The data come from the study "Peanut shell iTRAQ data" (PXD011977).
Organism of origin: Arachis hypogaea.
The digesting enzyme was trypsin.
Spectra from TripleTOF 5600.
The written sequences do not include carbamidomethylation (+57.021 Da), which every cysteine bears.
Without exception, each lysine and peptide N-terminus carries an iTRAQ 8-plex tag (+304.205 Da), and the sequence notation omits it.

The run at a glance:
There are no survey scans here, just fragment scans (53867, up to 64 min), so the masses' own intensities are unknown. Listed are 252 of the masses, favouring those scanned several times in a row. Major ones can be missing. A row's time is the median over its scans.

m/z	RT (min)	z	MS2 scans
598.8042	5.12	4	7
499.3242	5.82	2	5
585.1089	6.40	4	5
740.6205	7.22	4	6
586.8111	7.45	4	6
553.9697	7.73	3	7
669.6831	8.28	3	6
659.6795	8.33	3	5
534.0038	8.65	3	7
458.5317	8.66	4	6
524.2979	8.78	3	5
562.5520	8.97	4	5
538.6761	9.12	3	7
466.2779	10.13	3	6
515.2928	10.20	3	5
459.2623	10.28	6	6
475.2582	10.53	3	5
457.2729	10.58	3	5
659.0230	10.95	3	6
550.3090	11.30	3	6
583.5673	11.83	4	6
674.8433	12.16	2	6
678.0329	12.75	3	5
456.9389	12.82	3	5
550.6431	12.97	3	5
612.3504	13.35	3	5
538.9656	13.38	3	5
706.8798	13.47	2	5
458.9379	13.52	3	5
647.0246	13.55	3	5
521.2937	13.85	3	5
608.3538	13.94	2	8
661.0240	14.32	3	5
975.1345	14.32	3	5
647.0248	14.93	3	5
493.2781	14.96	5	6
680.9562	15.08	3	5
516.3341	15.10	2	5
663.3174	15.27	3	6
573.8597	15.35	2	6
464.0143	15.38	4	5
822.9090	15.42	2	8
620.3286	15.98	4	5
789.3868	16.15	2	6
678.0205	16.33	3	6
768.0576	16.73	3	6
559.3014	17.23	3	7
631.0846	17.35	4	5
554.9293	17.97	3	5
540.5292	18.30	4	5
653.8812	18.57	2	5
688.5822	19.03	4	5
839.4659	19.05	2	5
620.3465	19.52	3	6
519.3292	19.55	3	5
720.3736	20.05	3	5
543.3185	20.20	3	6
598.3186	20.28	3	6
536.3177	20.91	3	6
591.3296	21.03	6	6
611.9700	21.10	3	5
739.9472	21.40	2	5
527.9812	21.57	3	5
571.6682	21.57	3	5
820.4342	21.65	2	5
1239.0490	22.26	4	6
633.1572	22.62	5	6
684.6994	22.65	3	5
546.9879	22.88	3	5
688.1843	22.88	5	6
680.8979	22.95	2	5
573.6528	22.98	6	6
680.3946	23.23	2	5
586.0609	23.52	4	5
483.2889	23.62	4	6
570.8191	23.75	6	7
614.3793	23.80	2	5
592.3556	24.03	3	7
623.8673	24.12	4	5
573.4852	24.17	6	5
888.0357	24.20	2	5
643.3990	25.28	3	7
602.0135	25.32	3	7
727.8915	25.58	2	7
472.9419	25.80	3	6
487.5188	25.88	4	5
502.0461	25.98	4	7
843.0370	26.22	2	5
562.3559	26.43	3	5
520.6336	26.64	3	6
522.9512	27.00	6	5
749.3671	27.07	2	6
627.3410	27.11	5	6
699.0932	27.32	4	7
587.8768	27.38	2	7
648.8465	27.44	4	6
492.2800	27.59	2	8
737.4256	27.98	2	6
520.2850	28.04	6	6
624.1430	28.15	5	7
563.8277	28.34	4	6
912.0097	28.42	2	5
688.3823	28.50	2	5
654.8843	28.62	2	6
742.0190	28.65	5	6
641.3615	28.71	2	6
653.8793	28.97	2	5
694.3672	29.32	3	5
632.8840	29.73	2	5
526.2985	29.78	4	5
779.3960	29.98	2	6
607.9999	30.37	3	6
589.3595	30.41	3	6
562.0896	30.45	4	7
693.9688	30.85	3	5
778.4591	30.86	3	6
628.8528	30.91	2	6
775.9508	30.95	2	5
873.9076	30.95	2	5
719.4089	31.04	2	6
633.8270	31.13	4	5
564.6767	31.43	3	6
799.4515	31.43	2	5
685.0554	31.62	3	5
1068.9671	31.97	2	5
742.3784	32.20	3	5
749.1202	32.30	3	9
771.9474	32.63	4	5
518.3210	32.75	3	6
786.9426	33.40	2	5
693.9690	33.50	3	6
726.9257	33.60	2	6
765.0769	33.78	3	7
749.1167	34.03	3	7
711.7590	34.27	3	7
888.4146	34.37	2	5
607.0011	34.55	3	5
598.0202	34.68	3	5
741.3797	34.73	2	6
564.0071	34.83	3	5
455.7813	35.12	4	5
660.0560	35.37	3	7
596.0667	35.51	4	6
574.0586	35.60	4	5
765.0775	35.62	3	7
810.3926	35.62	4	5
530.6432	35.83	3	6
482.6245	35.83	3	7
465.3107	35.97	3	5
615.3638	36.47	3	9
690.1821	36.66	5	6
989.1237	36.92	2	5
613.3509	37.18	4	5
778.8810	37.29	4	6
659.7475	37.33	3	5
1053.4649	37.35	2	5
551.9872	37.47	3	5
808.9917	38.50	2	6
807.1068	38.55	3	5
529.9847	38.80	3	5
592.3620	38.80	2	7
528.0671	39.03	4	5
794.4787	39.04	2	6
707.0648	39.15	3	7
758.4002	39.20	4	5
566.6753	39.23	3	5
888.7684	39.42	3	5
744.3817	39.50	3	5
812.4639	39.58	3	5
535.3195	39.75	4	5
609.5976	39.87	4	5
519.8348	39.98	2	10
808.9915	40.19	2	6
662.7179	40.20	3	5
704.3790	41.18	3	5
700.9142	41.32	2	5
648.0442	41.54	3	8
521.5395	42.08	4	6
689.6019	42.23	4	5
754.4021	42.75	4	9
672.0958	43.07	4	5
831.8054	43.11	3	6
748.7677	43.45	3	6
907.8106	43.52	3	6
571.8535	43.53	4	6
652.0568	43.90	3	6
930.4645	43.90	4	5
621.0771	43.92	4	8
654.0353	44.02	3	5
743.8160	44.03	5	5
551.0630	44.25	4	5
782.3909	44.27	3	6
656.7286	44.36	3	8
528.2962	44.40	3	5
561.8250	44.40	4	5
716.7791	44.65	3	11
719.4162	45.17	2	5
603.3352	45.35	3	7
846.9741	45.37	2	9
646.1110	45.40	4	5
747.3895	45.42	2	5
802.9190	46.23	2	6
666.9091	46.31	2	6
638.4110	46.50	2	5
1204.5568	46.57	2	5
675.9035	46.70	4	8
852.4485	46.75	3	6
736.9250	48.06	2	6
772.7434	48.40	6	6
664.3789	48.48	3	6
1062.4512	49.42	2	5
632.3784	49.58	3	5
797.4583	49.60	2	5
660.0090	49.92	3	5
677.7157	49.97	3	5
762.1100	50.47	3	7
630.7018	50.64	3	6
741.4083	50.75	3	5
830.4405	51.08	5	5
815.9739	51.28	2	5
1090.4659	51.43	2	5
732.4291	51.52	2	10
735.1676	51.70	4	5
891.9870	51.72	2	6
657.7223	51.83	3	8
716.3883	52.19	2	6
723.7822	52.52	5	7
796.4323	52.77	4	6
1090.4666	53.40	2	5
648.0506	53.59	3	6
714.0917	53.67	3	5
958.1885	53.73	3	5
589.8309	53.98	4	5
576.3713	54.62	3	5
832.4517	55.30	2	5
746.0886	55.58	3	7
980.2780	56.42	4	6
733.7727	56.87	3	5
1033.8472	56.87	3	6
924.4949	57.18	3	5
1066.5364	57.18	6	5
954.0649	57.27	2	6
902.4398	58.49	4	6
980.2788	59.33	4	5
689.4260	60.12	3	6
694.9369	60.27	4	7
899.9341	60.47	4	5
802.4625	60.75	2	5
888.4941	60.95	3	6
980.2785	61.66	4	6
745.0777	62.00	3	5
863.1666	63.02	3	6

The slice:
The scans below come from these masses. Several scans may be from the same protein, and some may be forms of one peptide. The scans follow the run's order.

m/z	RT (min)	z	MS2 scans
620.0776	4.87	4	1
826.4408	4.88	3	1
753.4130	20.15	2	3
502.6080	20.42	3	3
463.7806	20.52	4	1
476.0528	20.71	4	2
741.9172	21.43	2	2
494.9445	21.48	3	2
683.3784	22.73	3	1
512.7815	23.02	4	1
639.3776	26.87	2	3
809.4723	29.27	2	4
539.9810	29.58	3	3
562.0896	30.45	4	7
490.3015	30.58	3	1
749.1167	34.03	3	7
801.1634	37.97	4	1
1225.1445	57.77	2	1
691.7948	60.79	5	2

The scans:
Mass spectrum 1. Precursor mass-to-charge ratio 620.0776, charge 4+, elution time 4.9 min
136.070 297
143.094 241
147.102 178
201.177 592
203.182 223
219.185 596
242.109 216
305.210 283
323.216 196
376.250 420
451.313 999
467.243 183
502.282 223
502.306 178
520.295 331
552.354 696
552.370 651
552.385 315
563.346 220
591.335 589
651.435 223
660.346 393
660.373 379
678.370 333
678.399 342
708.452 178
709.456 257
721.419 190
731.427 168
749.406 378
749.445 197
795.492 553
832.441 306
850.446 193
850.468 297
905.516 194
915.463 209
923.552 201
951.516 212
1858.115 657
Plausible peptides:
* AGSASATTGTESTQQSGVTK (0.99)
Source protein: SWI/SNF-like complex subunit BAF250 C-terminal domain-containing protein (Ahy_B02g058305, A0A445AED0)
Assignments: cleaved tag = 305.21, b1 = 376.25, y1 = 451.31, b3 = 520.30, y2 = 552.37, a4 = 563.35, b4 = 591.34, y3 = 651.44, b5-H2O = 660.37, b5 = 678.37, y4 = 708.45, b6 = 749.41, y5 = 795.49, b7-H2O = 832.44, b7 = 850.45, y6 = 923.55, b8 = 951.52

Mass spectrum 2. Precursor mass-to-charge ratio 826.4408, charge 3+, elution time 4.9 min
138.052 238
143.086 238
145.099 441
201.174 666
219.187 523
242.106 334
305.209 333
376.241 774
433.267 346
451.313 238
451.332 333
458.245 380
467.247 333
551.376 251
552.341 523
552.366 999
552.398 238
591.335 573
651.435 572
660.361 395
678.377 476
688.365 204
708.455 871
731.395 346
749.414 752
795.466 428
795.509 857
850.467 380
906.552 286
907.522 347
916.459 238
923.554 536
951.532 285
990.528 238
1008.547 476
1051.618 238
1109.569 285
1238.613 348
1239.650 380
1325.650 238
Same neutral mass as scan 1, in a different charge state and at about the same time. Recurring here: scan 1's b4, b5, b6, y1, y2, y3, y4 and y6.
Plausible peptides:
* AGSASATTGTESTQQSGVTK (0.99)
Source protein: SWI/SNF-like complex subunit BAF250 C-terminal domain-containing protein (Ahy_B02g058305, A0A445AED0)
Assignments: b2 = 433.27, y1 = 451.31, y2 = 552.37, b4 = 591.34, y3 = 651.44, b5-H2O = 660.36, b5 = 678.38, y4 = 708.46, b6-H2O = 731.40, b6 = 749.41, b7 = 850.47, y6 = 923.55, b9-H2O = 990.53, y7 = 1051.62, b10 = 1109.57, b11 = 1238.61, b12 = 1325.65

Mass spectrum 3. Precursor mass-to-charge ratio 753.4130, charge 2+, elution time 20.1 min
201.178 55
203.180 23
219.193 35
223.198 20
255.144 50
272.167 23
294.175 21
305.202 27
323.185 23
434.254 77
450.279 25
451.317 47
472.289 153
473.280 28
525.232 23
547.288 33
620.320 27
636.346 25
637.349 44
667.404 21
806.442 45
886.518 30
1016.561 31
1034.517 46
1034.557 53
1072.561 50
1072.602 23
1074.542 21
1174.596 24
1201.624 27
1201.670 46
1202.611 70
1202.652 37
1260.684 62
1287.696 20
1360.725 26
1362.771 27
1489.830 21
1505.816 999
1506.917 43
Plausible peptides:
* EGESVLDLSPR (0.90)
Source protein: Malic enzyme (Ahy_A05g023259, A0A445D2W2)
Assignments: y2-NH3 = 255.14, y2 = 272.17, b1 = 434.25, y4 = 472.29, b3 = 620.32, b7 = 1034.52, y10 = 1072.56, precursor = 1505.82

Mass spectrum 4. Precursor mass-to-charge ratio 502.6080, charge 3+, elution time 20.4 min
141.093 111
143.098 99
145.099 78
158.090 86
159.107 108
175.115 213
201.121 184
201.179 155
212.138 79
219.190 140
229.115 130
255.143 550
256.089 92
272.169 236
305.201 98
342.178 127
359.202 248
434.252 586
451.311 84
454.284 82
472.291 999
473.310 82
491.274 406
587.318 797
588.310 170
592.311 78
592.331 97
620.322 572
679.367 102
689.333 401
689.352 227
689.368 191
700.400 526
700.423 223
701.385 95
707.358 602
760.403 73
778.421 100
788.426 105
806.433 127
The same neutral mass as scan 3, in a different charge state and at about the same time. The peaks in common include that scan's b1, b3, y2 and y4.
Plausible peptides:
* EGESVLDLSPR (0.99)
Source protein: Malic enzyme (Ahy_A05g023259, A0A445D2W2)
Assignments: y1-NH3 = 158.09, y2-NH3 = 255.14, y2 = 272.17, y3-NH3 = 342.18, y3 = 359.20, b1 = 434.25, y4-H2O = 454.28, y4 = 472.29, b2 = 491.27, y5 = 587.32, a3 = 592.33, b3 = 620.32, b4-H2O = 689.33, y6 = 700.40, b4 = 707.36, b5 = 806.43

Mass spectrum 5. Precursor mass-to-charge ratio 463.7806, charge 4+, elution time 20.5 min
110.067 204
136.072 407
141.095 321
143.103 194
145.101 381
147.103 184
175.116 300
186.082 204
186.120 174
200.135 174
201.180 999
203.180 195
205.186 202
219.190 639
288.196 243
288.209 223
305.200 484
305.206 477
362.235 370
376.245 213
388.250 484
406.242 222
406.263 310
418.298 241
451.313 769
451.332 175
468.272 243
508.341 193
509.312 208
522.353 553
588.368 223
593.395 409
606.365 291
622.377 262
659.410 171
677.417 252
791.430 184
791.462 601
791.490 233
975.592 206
Plausible peptides:
* TISANIAANVAAK (0.99)
Source protein: Malic enzyme (Ahy_A05g023259, A0A445D2W2)
Assignments: b1 = 406.26, y1 = 451.31, y2 = 522.35, y9^2 = 588.37, y3 = 593.40, b3 = 606.37, b4-H2O = 659.41, b4 = 677.42, b5 = 791.46, b7 = 975.59

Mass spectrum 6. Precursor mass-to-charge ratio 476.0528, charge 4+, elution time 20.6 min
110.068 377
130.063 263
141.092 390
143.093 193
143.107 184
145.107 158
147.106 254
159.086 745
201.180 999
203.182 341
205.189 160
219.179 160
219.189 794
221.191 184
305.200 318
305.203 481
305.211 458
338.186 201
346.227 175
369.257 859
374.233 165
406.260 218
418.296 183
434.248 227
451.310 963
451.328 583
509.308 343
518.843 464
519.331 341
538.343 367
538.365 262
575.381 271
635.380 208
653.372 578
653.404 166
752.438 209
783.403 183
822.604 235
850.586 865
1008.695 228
Plausible peptides:
* KIWLVDSK (0.99)
Source protein: Malic enzyme (Ahy_A05g023259, A0A445D2W2)
Assignments: cleaved tag = 305.21, b1^2 = 369.26, y1 = 451.31, b3^2 = 518.84, y2 = 538.34, b4^2 = 575.38, y3 = 653.37, y4 = 752.44, a2 = 822.60, b2 = 850.59

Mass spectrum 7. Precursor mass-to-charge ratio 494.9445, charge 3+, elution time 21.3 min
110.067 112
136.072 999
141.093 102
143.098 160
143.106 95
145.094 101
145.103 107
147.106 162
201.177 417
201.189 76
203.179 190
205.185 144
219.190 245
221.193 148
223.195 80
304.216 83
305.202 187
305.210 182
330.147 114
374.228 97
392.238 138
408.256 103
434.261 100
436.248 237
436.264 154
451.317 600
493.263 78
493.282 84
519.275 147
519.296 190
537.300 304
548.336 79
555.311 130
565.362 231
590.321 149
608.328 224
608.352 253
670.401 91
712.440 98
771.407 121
Plausible peptides:
* MTAYFNK (0.99)
Source protein: CBBY-like protein (Ahy_A03g014005, A0A445DWP8)
Assignments: cleaved tag = 305.21, a1 = 408.26, b1 = 436.25, y1 = 451.32, b2-H2O = 519.30, b2 = 537.30, y2-NH3 = 548.34, y2 = 565.36, b3-H2O = 590.32, b3 = 608.33, y3 = 712.44, b4 = 771.41

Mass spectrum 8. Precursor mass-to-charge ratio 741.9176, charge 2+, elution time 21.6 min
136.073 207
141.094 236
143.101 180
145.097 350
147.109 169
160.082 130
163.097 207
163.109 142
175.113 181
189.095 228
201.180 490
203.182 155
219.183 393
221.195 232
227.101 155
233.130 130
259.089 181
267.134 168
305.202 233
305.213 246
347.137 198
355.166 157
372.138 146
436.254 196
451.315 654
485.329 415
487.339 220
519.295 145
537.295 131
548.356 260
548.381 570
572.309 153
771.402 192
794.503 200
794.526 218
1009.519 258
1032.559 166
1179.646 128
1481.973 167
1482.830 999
Same neutral mass as scan 7, at another charge and at about the same time. The peaks in common include that scan's b1, b2, b4 and y1.
Plausible peptides:
* MTAYFNK (0.90)
Source protein: CBBY-like protein (Ahy_A03g014005, A0A445DWP8)
Assignments: imm. Y = 136.07, cleaved tag = 305.21, b1 = 436.25, y1 = 451.32, b2-H2O = 519.30, b2 = 537.30, b4 = 771.40, precursor = 1482.83

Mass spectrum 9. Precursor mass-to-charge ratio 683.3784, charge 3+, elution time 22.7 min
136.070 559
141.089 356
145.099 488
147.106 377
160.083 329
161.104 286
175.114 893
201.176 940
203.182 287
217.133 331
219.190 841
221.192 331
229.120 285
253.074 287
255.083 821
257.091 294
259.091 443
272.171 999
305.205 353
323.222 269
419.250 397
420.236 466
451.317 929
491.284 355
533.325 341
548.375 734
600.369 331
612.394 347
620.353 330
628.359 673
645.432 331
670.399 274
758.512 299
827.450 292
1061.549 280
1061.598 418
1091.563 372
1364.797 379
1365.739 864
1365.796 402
Plausible peptides:
* WHPFQLDSNAPK (0.90)
Source protein: DSBA-like thioredoxin domain-containing protein (Ahy_A04g017460, A0A445DB42)
Assignments: y1 = 451.32, b1 = 491.28, y2 = 548.38, b2 = 628.36

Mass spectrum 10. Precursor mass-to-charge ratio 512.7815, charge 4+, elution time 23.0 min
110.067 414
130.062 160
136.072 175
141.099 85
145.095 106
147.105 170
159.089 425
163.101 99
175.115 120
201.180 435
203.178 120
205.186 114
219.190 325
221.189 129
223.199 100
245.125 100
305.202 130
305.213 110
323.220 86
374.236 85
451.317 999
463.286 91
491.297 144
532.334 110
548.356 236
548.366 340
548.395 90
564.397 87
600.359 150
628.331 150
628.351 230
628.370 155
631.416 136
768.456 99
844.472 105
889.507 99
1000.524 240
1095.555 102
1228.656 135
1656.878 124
The same neutral mass as scan 9, at another charge and at about the same time. Recurring here: that scan's b2, y1 and y2.
Plausible peptides:
* WHPFQLDSNAPK (0.99)
Source protein: DSBA-like thioredoxin domain-containing protein (Ahy_A04g017460, A0A445DB42)
Assignments: cleaved tag = 305.21, y1 = 451.32, b1 = 491.30, y2 = 548.37, a2 = 600.36, b2 = 628.35, b5 = 1000.52, b7 = 1228.66

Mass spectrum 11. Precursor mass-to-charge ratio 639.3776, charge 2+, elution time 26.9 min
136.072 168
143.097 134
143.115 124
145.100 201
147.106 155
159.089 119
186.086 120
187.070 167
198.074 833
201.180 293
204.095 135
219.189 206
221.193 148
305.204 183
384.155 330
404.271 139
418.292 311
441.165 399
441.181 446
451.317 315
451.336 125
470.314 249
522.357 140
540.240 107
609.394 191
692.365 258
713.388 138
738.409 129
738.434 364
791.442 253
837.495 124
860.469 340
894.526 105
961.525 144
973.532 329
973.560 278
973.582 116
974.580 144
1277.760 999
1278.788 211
Plausible peptides:
* IFAGDVVPR (0.90)
Source protein: CBBY-like protein (Ahy_A03g014005, A0A445DWP8)
Assignments: b1 = 418.29, y4 = 470.31, y7 = 713.39, y8 = 860.47, precursor = 1277.76

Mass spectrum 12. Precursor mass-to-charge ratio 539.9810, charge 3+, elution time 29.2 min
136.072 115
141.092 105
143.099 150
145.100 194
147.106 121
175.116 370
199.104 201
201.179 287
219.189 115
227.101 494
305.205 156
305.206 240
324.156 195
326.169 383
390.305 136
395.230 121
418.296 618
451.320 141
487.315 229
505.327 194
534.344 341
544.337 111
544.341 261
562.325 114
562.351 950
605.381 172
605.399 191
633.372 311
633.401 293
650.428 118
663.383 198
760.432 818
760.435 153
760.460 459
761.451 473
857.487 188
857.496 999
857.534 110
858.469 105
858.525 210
Plausible peptides:
* LSGAQPPEVFLR (0.99)
Source protein: DSBA-like thioredoxin domain-containing protein (Ahy_A04g017460, A0A445DB42)
Assignments: y1 = 175.12, internal-PPE = 324.16, internal-PEV = 326.17, a1 = 390.31, b1 = 418.30, b2-H2O = 487.32, b2 = 505.33, y4 = 534.34, b3-H2O = 544.34, b3 = 562.35, y5 = 663.38, y6 = 760.44, b5 = 761.45, y7 = 857.49

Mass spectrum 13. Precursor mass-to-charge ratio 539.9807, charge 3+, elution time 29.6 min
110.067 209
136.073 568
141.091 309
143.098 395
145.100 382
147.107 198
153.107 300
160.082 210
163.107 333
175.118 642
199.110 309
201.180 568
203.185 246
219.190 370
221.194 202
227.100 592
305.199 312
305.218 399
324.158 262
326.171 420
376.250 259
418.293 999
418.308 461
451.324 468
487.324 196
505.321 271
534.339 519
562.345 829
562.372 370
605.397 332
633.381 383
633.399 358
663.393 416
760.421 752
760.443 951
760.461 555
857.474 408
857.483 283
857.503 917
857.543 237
Same precursor as scan 12 and at about the same time. Shared peaks include scan 12's b1, b2, b3, y1, y4, y5, y6 and y7.
Plausible peptides:
* LSGAQPPEVFLR (0.99)
Source protein: DSBA-like thioredoxin domain-containing protein (Ahy_A04g017460, A0A445DB42)
Assignments: y1 = 175.12, internal-PEV = 326.17, b1 = 418.29, b2-H2O = 487.32, b2 = 505.32, y4 = 534.34, b3 = 562.35, b4 = 633.38, y5 = 663.39, y6 = 760.44, y7 = 857.48

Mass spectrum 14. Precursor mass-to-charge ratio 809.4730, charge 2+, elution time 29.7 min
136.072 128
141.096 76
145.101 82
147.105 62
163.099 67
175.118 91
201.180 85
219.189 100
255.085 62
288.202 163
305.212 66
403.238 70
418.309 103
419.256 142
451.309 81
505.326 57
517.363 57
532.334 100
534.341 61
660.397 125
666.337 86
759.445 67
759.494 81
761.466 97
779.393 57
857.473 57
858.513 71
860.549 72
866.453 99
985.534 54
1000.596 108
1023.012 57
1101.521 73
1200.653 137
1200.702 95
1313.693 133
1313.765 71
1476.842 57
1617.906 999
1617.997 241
The same neutral mass as scan 12, at another charge and at about the same time. The peaks in common include that scan's b2, y1, y4 and y7.
Plausible peptides:
* LSGAQPPEVFLR (0.99)
Source protein: DSBA-like thioredoxin domain-containing protein (Ahy_A04g017460, A0A445DB42)
Assignments: y1 = 175.12, y2 = 288.20, cleaved tag = 305.21, b2 = 505.33, y4 = 534.34, y7 = 857.47, b6 = 858.51, y8 = 985.53, y11 = 1200.65, b10-NH3 = 1313.69

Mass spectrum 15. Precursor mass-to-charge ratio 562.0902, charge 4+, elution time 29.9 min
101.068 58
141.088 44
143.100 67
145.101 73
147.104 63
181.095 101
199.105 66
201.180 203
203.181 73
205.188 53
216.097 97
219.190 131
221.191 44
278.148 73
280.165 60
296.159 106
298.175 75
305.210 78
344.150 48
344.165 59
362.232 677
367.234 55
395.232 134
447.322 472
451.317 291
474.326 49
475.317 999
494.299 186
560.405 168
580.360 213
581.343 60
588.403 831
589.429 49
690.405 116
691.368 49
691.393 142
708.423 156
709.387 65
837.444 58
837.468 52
Plausible peptides:
* GLLPPTVVSQQLQEK (0.90)
Source protein: Malic enzyme (Ahy_A05g023259, A0A445D2W2)
Assignments: internal-SQ = 216.10, internal-PPT-H2O = 278.15, internal-PTV-H2O = 280.17, internal-PPT = 296.16, internal-PTV = 298.18, cleaved tag = 305.21, b1 = 362.23, a2 = 447.32, y1 = 451.32, b2 = 475.32, internal-PPTVV = 494.30, a3 = 560.41, y2 = 580.36, b3 = 588.40, y3-H2O = 690.41, y3-NH3 = 691.39, y3 = 708.42

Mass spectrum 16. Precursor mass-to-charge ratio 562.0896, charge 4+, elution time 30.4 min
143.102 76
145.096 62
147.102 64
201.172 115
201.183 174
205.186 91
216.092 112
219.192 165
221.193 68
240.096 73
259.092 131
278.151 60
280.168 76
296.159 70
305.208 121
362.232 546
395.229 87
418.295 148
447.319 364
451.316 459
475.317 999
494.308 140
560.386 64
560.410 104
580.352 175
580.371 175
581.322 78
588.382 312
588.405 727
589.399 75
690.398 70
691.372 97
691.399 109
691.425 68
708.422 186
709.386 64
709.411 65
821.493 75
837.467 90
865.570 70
The same precursor as scan 15. The peaks in common include scan 15's b1, b2, b3, y1, y2 and y3.
Plausible peptides:
* GLLPPTVVSQQLQEK (0.99)
Source protein: Malic enzyme (Ahy_A05g023259, A0A445D2W2)
Assignments: internal-PPT = 296.16, cleaved tag = 305.21, b1 = 362.23, internal-PPTV = 395.23, a2 = 447.32, y1 = 451.32, b2 = 475.32, a3 = 560.41, y2 = 580.35, internal-PPTVVS = 581.32, b3 = 588.41, y3-H2O = 690.40, y3-NH3 = 691.40, y3 = 708.42, y4 = 821.49

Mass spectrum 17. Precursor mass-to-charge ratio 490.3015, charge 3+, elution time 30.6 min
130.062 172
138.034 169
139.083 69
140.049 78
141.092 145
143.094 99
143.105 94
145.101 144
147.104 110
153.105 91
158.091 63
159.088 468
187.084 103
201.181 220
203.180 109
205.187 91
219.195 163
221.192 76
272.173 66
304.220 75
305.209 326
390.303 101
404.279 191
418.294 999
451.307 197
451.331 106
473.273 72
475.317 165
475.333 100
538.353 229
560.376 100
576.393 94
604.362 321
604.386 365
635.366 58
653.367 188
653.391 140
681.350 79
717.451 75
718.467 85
Relative to scan 6, this peptide measures about 432.30 Da lighter. Recurring here: that scan's y1, y2 and y3. Shifted by that mass: scan 6's b2 to 418.29 (b1 here).
Plausible peptides:
* IWLVDSK (0.95)
Source protein: Malic enzyme (Ahy_A05g023259, A0A445D2W2)
Assignments: imm. W = 159.09, cleaved tag = 305.21, a1 = 390.30, b1 = 418.29, y1 = 451.31, y2 = 538.35, b2 = 604.39, y3-H2O = 635.37, y3 = 653.37, b3 = 717.45

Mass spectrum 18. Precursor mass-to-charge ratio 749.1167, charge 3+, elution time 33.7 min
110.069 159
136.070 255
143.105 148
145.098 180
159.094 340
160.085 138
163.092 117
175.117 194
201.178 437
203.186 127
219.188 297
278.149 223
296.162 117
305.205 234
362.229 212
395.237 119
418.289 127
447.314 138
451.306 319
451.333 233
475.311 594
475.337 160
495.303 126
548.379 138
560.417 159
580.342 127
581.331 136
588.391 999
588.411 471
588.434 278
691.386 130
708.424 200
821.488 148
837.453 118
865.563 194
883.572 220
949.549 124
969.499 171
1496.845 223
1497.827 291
Same neutral mass as scan 16, at another charge, but 3 min later. The peaks in common include that scan's b1, b2, b3, y1, y2, y3 and y4.
Plausible peptides:
* GLLPPTVVSQQLQEK (0.99)
Source protein: Malic enzyme (Ahy_A05g023259, A0A445D2W2)
Assignments: b1 = 362.23, a2 = 447.31, y1 = 451.31, b2 = 475.31, y2 = 580.34, b3 = 588.41, y3-NH3 = 691.39, y3 = 708.42, y4 = 821.49, y5 = 949.55

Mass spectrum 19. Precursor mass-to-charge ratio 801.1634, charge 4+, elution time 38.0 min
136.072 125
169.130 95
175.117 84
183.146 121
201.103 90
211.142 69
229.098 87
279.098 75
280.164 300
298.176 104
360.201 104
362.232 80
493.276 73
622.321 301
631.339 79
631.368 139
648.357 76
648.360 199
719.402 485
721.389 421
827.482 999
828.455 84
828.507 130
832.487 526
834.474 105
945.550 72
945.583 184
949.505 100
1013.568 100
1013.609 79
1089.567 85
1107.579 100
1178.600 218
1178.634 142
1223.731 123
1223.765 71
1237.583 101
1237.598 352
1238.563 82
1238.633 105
Plausible peptides:
* TNQALIIGIYDELMTP[+15.9949]GQCNMIVER picked at isotope +2 (0.20)
* TNQALIIGIYDELMTPGQCNM[+15.9949]IVER picked at isotope +2 (0.20)
* TNQALIIGIYDELM[+15.9949]TPGQCNMIVER picked at isotope +2 (0.10)
Same sequence; the site is what is uncertain.
Source protein: Profilin (Ahy_A08g040860, A0A444YVA5), if the peptide is right
Assignments for the first candidate: y1 = 175.12, b3-NH3 = 631.34, b3 = 648.36, b4 = 719.40, b5 = 832.49, b6 = 945.58

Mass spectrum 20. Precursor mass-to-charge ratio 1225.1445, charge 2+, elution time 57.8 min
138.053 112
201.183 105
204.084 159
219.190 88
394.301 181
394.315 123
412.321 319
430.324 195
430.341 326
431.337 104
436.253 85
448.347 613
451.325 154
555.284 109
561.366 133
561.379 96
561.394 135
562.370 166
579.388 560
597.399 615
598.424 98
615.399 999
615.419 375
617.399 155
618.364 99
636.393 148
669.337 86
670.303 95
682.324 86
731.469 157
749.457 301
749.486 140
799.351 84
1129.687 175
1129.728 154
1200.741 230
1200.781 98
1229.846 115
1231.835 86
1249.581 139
Plausible peptides:
* MLSIPGLIAPSELQDEMVDS (0.60)
Source protein: methionine--tRNA ligase (Ahy_A03g016141, A0A445E2D4), if the peptide is right
Assignments: b1 = 436.25, b3-H2O = 618.36, b4 = 749.46, b8 = 1129.69, b9 = 1200.74

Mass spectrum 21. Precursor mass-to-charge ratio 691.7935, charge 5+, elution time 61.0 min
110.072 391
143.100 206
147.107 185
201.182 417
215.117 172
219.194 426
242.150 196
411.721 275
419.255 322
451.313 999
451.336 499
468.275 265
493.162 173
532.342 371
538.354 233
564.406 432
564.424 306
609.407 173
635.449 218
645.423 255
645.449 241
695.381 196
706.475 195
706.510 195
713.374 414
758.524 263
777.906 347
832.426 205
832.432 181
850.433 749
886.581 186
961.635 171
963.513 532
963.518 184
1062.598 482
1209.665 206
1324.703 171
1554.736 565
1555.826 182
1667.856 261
Plausible peptides:
* YGTSHLVFN[+0.9840]DDIQGTASVVLAGVVAALK (0.65)
* YGTSHLVFNDDIQGTASVVLAGVVAALK picked at isotope +1 (0.20)
The 1 Da shift has two readings: isotope or deamidation.
Source protein: Malic enzyme (Ahy_A05g023259, A0A445D2W2)
Assignments for the first candidate: imm. H = 110.07, internal-IQ = 242.15, y1 = 451.31, b1 = 468.28, y2 = 564.41, y3 = 635.45, y4 = 706.48, b4 = 713.37, b5-H2O = 832.43, b5 = 850.43, y7 = 961.64, b6 = 963.52, b7 = 1062.60, b8 = 1209.67, b9 = 1324.70, b11 = 1554.74

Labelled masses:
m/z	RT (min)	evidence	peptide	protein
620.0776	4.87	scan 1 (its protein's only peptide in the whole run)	AGSASATTGTESTQQSGVTK	SWI/SNF-like complex subunit BAF250 C-terminal domain-containing protein (A0A445AED0) (rests on one peptide)
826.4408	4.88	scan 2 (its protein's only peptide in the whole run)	AGSASATTGTESTQQSGVTK	SWI/SNF-like complex subunit BAF250 C-terminal domain-containing protein (A0A445AED0) (rests on one peptide)
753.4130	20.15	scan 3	EGESVLDLSPR	Malic enzyme (A0A445D2W2)
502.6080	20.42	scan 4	EGESVLDLSPR	Malic enzyme (A0A445D2W2)
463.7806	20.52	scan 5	TISANIAANVAAK	Malic enzyme (A0A445D2W2)
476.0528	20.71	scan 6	KIWLVDSK	Malic enzyme (A0A445D2W2)
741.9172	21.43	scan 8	MTAYFNK	CBBY-like protein (A0A445DWP8)
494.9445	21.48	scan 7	MTAYFNK	CBBY-like protein (A0A445DWP8)
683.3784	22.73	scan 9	WHPFQLDSNAPK	DSBA-like thioredoxin domain-containing protein (A0A445DB42)
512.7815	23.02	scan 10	WHPFQLDSNAPK	DSBA-like thioredoxin domain-containing protein (A0A445DB42)
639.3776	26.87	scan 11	IFAGDVVPR	CBBY-like protein (A0A445DWP8)
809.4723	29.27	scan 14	LSGAQPPEVFLR	DSBA-like thioredoxin domain-containing protein (A0A445DB42)
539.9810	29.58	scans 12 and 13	LSGAQPPEVFLR	DSBA-like thioredoxin domain-containing protein (A0A445DB42)
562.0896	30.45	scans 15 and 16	GLLPPTVVSQQLQEK	Malic enzyme (A0A445D2W2)
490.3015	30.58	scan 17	IWLVDSK	Malic enzyme (A0A445D2W2)
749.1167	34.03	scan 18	GLLPPTVVSQQLQEK	Malic enzyme (A0A445D2W2)
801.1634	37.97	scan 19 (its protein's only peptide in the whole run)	TNQALIIGIYDELMTP[+15.9949]GQCNMIVER picked at isotope +2 (only a guess)	Profilin (A0A444YVA5), if the peptide is right (rests on one peptide)
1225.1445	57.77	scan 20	MLSIPGLIAPSELQDEMVDS (uncertain)	methionine--tRNA ligase (A0A445E2D4), if the peptide is right
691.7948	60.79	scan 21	YGTSHLVFN[+0.9840]DDIQGTASVVLAGVVAALK (uncertain)	Malic enzyme (A0A445D2W2)

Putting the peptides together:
- Scans 3, 4, 5, 6, 15, 16, 17, 18 and 21: 6 peptides of Malic enzyme (Ahy_A05g023259, A0A445D2W2). These scans cover residues 10-20, 79-93, 311-338, 383-390 and 561-573 of its 606 residues.
- Scans 7, 8 and 11: 2 peptides of CBBY-like protein (Ahy_A03g014005, A0A445DWP8). These scans cover residues 137-143 and 230-238 of its 326 residues.
- Scans 9, 10, 12, 13 and 14: 2 peptides of DSBA-like thioredoxin domain-containing protein (Ahy_A04g017460, A0A445DB42). These scans cover residues 51-62 and 199-210 of its 217 residues.